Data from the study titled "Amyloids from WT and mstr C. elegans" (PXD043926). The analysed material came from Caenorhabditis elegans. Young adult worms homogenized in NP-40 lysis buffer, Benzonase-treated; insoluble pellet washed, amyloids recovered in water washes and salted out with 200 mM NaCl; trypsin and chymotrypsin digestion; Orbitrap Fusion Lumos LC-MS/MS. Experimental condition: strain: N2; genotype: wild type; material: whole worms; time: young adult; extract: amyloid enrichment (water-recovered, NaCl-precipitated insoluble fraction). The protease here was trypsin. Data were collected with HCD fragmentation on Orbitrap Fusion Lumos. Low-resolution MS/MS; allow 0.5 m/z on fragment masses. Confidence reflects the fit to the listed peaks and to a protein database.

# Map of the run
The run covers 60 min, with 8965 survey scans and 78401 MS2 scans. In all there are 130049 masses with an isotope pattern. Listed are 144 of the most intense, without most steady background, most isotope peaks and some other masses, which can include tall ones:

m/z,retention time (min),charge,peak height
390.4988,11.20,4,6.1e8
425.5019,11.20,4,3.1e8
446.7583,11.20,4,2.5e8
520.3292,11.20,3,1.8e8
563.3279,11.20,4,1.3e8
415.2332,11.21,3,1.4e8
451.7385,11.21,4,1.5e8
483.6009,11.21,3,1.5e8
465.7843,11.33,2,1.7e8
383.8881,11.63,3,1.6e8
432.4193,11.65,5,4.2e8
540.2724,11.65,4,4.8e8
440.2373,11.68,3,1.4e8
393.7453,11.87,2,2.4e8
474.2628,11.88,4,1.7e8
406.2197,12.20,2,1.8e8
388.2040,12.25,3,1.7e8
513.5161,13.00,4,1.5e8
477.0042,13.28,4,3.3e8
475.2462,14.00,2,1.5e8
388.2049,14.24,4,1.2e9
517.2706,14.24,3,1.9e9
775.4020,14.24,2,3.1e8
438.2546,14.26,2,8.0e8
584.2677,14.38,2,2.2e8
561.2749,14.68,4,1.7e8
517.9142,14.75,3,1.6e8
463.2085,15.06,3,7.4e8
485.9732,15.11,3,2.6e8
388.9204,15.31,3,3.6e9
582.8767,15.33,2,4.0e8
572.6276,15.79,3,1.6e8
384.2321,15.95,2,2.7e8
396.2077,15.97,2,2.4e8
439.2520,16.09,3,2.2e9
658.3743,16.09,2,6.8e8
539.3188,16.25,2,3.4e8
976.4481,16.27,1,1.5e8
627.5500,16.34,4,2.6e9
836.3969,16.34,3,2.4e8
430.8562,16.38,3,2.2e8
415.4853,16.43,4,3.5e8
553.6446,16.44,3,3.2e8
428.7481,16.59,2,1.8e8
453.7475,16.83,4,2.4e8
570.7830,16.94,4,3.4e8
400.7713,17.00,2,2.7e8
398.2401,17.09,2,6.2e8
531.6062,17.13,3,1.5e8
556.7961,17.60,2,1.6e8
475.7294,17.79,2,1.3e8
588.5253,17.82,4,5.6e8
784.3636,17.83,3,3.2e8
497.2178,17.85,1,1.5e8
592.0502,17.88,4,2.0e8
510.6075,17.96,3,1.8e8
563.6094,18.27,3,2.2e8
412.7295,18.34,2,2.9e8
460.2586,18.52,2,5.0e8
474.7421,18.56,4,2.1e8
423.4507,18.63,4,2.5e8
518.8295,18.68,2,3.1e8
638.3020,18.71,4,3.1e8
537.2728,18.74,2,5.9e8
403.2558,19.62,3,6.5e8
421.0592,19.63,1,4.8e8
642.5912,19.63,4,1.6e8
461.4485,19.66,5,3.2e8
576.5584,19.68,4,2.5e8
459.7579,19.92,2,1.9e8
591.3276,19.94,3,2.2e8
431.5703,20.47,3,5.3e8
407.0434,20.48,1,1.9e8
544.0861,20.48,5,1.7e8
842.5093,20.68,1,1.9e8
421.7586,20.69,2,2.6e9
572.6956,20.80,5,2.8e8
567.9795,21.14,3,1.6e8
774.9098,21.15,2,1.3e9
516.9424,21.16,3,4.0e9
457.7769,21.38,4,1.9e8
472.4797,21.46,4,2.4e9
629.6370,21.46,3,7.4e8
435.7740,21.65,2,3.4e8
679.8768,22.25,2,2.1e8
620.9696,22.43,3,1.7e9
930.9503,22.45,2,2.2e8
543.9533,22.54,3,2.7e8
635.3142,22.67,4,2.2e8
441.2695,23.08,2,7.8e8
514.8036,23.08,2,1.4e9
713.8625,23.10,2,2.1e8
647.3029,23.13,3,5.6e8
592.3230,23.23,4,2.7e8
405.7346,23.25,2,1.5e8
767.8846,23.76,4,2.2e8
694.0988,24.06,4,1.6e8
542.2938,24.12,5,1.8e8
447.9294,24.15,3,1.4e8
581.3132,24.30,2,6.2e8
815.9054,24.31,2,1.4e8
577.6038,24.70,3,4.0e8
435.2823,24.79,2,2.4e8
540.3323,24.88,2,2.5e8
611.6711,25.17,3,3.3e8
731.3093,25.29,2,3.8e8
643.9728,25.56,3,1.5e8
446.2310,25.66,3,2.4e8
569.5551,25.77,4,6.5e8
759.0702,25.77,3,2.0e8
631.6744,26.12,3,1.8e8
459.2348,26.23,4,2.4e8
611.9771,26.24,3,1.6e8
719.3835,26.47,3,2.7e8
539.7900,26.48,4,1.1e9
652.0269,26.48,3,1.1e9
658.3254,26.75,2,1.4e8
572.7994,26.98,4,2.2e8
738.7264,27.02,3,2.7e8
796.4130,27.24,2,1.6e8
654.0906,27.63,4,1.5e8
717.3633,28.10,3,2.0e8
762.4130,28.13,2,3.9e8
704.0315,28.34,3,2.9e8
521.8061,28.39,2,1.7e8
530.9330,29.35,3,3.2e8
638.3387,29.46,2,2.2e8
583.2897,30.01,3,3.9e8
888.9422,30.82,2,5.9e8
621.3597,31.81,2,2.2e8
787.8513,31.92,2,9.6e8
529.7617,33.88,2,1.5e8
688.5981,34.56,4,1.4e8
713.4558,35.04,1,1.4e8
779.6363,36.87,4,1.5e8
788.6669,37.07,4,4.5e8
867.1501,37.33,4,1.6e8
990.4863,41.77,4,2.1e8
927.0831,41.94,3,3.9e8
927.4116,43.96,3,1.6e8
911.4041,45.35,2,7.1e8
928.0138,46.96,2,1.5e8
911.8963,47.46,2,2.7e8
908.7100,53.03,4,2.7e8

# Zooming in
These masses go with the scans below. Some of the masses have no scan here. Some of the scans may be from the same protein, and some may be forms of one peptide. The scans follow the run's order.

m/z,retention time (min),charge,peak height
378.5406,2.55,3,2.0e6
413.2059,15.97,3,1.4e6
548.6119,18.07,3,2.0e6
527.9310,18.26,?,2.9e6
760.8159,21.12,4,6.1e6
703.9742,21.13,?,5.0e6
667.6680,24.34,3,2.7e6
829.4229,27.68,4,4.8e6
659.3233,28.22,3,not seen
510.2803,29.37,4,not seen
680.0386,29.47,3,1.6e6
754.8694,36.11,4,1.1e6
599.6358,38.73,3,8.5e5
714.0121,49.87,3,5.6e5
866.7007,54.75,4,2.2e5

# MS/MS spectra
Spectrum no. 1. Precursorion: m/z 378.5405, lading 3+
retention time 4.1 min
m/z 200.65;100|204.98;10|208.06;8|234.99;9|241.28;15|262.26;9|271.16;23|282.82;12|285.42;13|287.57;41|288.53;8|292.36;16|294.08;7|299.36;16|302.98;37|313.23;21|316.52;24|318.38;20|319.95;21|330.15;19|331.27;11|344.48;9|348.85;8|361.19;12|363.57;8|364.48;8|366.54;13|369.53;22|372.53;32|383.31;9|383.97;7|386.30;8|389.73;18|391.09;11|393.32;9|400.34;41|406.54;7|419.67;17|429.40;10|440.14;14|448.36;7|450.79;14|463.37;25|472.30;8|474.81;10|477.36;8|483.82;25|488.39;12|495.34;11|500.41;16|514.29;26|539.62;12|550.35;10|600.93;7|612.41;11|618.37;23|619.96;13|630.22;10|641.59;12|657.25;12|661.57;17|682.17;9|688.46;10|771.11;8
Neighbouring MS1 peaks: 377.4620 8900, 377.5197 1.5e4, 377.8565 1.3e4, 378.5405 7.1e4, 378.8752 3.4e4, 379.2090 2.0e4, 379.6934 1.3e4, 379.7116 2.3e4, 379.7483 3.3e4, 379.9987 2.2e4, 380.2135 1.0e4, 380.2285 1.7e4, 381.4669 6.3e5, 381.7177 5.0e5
Fragment ions: no assignments
Top hit: unidentified

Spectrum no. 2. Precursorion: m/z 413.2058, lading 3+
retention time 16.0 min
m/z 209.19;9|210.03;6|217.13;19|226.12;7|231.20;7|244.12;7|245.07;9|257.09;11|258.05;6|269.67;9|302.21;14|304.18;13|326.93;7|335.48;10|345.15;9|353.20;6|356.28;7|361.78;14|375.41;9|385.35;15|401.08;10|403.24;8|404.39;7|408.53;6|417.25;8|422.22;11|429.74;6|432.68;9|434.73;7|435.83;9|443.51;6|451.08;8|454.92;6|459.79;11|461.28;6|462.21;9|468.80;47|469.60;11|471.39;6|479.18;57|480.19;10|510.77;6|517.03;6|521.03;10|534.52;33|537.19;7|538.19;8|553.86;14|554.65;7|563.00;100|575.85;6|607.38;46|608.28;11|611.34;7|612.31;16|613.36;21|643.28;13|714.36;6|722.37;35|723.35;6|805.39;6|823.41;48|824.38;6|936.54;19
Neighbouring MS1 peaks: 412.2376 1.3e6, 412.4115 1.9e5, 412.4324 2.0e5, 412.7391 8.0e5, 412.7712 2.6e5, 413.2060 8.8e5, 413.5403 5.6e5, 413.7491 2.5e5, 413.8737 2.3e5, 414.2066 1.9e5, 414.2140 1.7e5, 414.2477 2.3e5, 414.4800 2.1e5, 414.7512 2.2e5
Fragment ions: 422.22 y3, 479.18 y4, 607.38 y5, 304.18 y5++, 722.37 y6, 361.78 y6++, 823.41 y7, 936.54 y8, 468.80 y8++, 534.52 y9++, 563.00 y10++, 302.21 b3, 461.28 y4-H2O, 462.21 y4-NH3, 805.39 y7-H2O, 403.24 y7-H2O++, 459.79 y8-H2O++, 553.86 y10-H2O++, 613.36 b6-H2O, 480.19 y4 M+1, 608.28 y5 M+1, 723.35 y6 M+1, 824.38 y7 M+1
Top hit: LGMLTDKGSC[+57.0215]R
Conf.: near certain, 99%
Protein: Fatty acid synthase (fasn-1, P91871)

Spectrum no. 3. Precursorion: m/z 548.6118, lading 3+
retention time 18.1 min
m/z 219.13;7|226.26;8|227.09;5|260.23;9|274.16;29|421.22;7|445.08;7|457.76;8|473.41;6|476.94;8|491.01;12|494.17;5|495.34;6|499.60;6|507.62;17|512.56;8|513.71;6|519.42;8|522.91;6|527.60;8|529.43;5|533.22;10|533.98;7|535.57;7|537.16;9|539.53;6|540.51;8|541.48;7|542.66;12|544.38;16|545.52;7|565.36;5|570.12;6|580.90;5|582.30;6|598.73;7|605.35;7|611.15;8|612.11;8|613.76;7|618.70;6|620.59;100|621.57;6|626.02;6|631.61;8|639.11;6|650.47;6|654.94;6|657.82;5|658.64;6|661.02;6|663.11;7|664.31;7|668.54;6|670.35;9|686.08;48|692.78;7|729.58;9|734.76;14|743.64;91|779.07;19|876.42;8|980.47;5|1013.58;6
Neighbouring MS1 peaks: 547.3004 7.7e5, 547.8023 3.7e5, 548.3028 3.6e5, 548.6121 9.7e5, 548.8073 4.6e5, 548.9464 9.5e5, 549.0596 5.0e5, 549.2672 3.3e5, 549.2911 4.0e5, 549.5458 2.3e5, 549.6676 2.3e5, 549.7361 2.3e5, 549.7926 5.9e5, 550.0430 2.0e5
Fragment ions: 260.23 y2, 473.41 y4, 729.58 y6, 876.42 y7, 1013.58 y8, 507.62 y8++, 620.59 y10++, 686.08 y11++, 457.76 y11+++, 743.64 y12++, 779.07 y13++, 274.16 b3, 734.76 y12-H2O++ or y12-NH3++, 542.66 parent-H2O+++
Top hit: SADMPEHFKQNVLK
Conf.: near certain, 99%
Protein: UDP-glucuronosyltransferase (ugt-22, Q9U3Q6)

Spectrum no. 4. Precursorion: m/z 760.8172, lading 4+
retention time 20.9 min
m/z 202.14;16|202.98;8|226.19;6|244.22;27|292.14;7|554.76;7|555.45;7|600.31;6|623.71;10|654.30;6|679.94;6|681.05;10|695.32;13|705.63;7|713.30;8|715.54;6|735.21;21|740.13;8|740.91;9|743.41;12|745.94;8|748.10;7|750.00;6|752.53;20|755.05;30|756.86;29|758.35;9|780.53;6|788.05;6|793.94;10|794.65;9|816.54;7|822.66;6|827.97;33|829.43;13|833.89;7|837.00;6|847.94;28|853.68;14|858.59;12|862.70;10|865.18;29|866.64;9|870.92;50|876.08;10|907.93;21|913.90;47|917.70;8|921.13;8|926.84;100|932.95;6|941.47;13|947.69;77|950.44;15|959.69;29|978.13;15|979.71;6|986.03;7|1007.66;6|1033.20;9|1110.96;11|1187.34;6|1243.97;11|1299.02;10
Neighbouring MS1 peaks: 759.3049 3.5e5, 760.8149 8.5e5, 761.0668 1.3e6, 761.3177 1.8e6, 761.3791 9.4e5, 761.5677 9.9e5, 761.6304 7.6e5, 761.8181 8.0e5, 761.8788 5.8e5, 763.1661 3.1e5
Fragment ions: 244.22 y2, 743.41 y6, 554.76 y9++, 793.94 y19+++, 202.14 b2, 226.19 y2-H2O, 758.35 b13-H2O++
Top hit: SNTEETC[+57.0215]HQEMADYVHHLDHC[+57.0215]AMPK
Conf.: very likely, 90%
Protein: Cytochrome b-c1 complex subunit 6 (CELE_T27E9.2, O45864)

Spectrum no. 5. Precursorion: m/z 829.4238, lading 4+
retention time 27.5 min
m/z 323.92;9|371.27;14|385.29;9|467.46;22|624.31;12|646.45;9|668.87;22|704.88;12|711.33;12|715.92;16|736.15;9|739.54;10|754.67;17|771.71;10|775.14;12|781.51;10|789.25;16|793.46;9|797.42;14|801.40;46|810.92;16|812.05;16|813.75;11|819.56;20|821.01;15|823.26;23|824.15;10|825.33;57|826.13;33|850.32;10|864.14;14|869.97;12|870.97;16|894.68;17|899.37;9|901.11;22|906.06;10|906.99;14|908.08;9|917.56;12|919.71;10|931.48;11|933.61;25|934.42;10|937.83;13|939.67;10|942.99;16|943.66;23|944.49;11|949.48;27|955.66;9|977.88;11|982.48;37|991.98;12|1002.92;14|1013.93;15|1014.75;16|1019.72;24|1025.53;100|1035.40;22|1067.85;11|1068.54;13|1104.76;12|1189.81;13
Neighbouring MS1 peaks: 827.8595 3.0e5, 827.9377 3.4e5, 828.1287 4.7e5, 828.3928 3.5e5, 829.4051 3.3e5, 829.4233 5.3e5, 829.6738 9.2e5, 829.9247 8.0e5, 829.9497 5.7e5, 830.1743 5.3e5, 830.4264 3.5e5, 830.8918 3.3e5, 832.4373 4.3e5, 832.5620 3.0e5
Fragment ions: no assignments
Top hit: no peptide assigned

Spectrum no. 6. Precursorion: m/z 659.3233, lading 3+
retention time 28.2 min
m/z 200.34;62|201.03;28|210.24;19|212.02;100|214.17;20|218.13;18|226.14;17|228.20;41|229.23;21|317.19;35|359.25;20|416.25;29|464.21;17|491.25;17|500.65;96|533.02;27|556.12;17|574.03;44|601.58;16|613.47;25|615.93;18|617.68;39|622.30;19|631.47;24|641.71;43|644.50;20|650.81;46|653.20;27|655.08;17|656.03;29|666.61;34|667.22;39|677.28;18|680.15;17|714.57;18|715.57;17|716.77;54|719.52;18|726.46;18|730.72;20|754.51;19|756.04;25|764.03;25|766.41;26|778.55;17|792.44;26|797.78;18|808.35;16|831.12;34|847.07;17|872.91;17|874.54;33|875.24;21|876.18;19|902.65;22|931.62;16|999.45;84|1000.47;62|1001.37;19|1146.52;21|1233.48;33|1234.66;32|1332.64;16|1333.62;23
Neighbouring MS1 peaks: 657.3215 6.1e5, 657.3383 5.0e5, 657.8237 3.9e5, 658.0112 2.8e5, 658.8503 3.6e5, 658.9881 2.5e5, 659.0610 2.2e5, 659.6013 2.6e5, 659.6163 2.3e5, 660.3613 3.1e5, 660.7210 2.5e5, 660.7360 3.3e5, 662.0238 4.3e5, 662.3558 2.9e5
Fragment ions: 831.12 y7, 416.25 y7++, 999.45 y9, 500.65 y9++, 1146.52 y10, 574.03 y10++, 1233.48 y11, 617.68 y11++, 1332.64 y12, 667.22 y12++, 716.77 y13++, 874.54 y16++, 228.20 b2, 808.35 b15++, 872.91 b16++, 653.20 parent-H2O+++, 1000.47 y9 M+1, 1234.66 y11 M+1
Top hit: NIGC[+57.0215]VVVSFPATHMTEGR with an M+1 precursor
Conf.: very likely, 95%
Protein: Serine palmitoyltransferase 2 (sptl-2, Q20375)

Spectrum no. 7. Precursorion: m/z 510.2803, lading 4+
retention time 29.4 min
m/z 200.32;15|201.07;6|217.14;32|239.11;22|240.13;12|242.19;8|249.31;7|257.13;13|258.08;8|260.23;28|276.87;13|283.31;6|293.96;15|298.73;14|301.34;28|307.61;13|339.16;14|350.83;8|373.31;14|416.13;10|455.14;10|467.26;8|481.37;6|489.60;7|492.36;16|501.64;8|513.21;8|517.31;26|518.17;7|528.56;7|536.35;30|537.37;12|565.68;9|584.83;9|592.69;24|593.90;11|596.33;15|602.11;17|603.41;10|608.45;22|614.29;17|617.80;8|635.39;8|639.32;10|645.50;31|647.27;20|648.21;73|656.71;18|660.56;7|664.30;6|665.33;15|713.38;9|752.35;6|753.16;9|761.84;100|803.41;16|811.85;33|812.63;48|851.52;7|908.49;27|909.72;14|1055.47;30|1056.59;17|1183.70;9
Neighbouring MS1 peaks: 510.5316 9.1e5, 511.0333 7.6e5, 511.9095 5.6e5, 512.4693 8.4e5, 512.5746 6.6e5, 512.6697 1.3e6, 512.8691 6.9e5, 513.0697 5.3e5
Fragment ions: 260.23 y2, 373.31 y3, 536.35 y4, 665.33 y5, 851.52 y6, 908.49 y7, 1055.47 y8, 528.56 y8++, 1183.70 y9, 592.69 y9++, 656.71 y10++, 713.38 y11++, 761.84 y12++, 811.85 y13++, 217.14 b2, 416.13 b4, 517.31 b5, 614.29 b6, 307.61 b6++, 492.36 b9++, 565.68 b10++, 242.19 y2-H2O, 596.33 b6-H2O, 518.17 b5 M+1, 537.37 y4 M+1, 1056.59 y8 M+1
Top hit: SEAKTPIQKFGWEYLLK
Conf.: near certain, 99%
Protein: Succinate dehydrogenase cytochrome b560 subunit, mitochondrial (mev-1, P41956)

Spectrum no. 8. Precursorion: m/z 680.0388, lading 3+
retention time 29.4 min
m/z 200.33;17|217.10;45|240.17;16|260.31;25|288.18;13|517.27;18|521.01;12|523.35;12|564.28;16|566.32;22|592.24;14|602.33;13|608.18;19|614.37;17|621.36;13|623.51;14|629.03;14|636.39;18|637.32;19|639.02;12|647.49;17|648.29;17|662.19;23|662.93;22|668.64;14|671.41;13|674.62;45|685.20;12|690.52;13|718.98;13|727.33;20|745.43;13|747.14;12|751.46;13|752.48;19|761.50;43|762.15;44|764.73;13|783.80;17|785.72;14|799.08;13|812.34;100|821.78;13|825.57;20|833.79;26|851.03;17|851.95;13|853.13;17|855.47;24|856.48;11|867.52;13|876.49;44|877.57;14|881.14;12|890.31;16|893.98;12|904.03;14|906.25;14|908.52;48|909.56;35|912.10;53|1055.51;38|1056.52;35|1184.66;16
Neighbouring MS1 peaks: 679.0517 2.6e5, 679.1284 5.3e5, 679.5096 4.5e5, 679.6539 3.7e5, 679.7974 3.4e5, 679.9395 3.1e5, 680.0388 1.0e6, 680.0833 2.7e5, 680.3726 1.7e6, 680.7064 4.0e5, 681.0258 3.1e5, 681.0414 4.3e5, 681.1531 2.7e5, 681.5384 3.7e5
The same neutral mass as scan 7, in a different charge state and at about the same time. Recurring here: that scan's b5, b6, y2, y7, y8, y9++, y12++ and y13++.
Fragment ions: 260.31 y2, 908.52 y7, 1055.51 y8, 592.24 y9++, 761.50 y12++, 812.34 y13++, 876.49 y14++, 217.10 b2, 288.18 b3, 517.27 b5, 614.37 b6, 727.33 b7, 855.47 b8, 890.31 b15++, 881.14 b15-H2O++, 856.48 b8 M+1, 909.56 y7 M+1
Top hit: SEAKTPIQKFGWEYLLK
Conf.: near certain, 99%
Protein: Succinate dehydrogenase cytochrome b560 subunit, mitochondrial (mev-1, P41956)

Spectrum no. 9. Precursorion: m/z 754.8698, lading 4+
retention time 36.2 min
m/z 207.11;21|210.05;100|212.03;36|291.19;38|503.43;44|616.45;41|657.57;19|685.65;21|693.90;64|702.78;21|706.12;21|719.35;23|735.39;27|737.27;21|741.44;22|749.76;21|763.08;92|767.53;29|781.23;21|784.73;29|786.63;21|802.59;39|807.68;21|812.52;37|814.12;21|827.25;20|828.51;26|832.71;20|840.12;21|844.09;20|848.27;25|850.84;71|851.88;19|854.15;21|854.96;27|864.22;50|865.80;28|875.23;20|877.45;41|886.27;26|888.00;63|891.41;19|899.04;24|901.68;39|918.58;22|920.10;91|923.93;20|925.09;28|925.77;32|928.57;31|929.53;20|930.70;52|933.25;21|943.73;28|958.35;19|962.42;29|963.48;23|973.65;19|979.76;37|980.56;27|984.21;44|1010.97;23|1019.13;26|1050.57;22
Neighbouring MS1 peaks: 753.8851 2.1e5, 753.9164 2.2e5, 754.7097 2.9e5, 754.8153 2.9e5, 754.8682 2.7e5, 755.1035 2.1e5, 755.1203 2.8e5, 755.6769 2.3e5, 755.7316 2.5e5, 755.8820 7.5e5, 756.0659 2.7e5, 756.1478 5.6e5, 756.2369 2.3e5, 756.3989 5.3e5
Fragment ions: 291.19 y3, 503.43 y5, 616.45 y6, 802.59 y7, 962.42 y8, 657.57 b6, 827.25 b14++, 920.10 b16++, 984.21 b17++, 685.65 b18+++
Top hit: VISLDEVSKHNWEDADQSC[+57.0215]WIVISGK with an M+1 precursor
Conf.: very likely, 90%
Protein: Cytochrome b5 heme-binding domain-containing protein (cytb-5.2, O01816)

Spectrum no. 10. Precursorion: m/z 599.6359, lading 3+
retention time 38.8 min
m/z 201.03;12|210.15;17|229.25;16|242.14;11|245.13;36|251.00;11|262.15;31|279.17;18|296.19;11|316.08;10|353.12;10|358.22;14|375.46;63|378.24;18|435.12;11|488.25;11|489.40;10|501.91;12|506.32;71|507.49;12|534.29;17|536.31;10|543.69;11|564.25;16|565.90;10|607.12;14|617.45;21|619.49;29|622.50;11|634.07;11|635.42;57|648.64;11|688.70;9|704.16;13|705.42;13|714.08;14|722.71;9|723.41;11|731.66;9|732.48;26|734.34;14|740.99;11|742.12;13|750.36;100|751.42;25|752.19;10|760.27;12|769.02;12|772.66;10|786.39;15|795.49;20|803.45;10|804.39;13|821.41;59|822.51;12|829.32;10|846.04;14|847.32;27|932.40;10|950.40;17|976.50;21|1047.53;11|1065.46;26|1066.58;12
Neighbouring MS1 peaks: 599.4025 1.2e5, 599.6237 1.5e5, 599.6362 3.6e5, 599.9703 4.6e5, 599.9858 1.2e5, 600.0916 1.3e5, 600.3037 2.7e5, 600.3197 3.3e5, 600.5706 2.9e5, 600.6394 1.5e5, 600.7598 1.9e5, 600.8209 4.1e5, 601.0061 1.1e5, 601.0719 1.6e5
Fragment ions: 262.15 y2, 506.32 y4, 635.42 y5, 750.36 y6, 821.41 y7, 950.40 y8, 1065.46 y9, 242.14 b2, 732.48 b6, 976.50 b8, 1047.53 b9, 245.13 y2-NH3, 358.22 y3-NH3, 488.25 y4-H2O, 804.39 y7-NH3, 375.46 y3 or y6++, 507.49 y4 M+1, 751.42 y6 M+1, 822.51 y7 M+1, 1066.58 y9 M+1
Top hit: IKMFVLDEADEMLSR
Conf.: near certain, 99%
Protein: Eukaryotic initiation factor 4A (inf-1, P27639)

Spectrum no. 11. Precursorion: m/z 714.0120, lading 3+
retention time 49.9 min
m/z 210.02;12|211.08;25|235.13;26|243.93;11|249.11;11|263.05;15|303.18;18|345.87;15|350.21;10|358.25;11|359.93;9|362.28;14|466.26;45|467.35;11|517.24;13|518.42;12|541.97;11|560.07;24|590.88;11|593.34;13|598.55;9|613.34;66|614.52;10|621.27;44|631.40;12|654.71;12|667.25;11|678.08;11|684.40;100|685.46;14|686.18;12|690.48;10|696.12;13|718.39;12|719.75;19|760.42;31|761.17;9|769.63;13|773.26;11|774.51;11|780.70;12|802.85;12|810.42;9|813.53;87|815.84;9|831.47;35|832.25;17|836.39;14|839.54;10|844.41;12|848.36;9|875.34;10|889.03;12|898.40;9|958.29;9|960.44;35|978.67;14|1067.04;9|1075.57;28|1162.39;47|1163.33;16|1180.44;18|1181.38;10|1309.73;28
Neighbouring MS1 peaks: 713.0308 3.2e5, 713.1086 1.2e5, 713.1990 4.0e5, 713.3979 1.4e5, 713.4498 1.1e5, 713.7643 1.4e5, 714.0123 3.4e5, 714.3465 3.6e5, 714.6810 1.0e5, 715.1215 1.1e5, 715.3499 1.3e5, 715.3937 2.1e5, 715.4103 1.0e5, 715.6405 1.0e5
Fragment ions: 303.18 y2, 466.26 y3, 613.34 y4, 684.40 y5, 813.53 y6, 960.44 y7, 1075.57 y8, 1162.39 y9, 760.42 y12++, 621.27 b5, 718.39 b6, 359.93 b6++, 831.47 b7, 978.67 b8, 1180.44 b10, 590.88 b10++, 667.25 y5-NH3, 358.25 b3-NH3, 593.34 a5, 1309.73 y10 or b11-H2O, 467.35 y3 M+1, 614.52 y4 M+1, 685.46 y5 M+1, 1163.33 y9 M+1, 1181.38 b10 M+1
Top hit: MKDFVPLFSDFEAFYQR
Conf.: near certain, 99%
Protein: Serine palmitoyltransferase 2 (sptl-2, Q20375)

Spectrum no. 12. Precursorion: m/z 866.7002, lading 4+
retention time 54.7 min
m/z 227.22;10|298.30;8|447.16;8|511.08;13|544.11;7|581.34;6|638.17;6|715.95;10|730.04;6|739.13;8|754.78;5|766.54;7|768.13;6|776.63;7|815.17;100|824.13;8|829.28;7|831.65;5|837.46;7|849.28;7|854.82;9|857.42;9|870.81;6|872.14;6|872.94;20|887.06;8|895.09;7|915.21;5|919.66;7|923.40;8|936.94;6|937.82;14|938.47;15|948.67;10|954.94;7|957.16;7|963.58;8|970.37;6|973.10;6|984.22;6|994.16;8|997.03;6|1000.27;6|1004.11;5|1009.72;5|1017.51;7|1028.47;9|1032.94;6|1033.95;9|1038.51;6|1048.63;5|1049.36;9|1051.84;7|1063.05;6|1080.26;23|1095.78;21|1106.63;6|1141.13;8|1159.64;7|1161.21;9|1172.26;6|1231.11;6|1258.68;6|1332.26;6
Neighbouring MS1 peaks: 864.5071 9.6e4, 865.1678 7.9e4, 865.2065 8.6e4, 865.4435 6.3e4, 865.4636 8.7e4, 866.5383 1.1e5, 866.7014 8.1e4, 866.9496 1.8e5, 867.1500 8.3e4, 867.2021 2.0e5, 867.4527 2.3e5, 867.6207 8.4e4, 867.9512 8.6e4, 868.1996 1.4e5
Fragment ions: 1159.64 y9, 715.95 y12++, 766.54 y13++, 815.17 y14++, 937.82 y16++, 1080.26 y29+++, 227.22 b2, 1048.63 b10, 581.34 b11++, 1017.51 b19++, 1028.47 y8-H2O, 1095.78 b21++ or y19++
Top hit: LLDNVSVHGILLDSIMDPTVGDLDEWKEIAR
Conf.: very likely, 90%
Protein: Fatty acid synthase (fasn-1, P91871)

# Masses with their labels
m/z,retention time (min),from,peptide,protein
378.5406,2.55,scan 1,unlabelled,-
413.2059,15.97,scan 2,LGMLTDKGSC[+57.0215]R,fasn-1
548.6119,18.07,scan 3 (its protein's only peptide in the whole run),SADMPEHFKQNVLK,ugt-22 (rests on one peptide)
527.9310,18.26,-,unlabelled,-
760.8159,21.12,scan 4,SNTEETC[+57.0215]HQEMADYVHHLDHC[+57.0215]AMPK,Cytochrome b-c1 complex subunit 6 (O45864)
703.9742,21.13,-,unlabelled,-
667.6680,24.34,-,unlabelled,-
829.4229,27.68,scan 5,unlabelled,-
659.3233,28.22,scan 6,NIGC[+57.0215]VVVSFPATHMTEGR with an M+1 precursor,sptl-2
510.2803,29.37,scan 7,SEAKTPIQKFGWEYLLK,mev-1
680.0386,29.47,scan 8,SEAKTPIQKFGWEYLLK,mev-1
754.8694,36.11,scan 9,VISLDEVSKHNWEDADQSC[+57.0215]WIVISGK with an M+1 precursor,cytb-5.2
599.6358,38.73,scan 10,IKMFVLDEADEMLSR,inf-1
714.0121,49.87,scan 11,MKDFVPLFSDFEAFYQR,sptl-2
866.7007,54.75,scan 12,LLDNVSVHGILLDSIMDPTVGDLDEWKEIAR,fasn-1

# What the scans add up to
- Scans 2 and 12: 2 peptides of Fatty acid synthase (fasn-1, P91871). These scans cover residues 239-249 and 1875-1905 of its 2613 residues.
- Scans 6 and 11: 2 peptides of Serine palmitoyltransferase 2 (sptl-2, Q20375). These scans cover residues 114-130 and 495-512 of its 558 residues.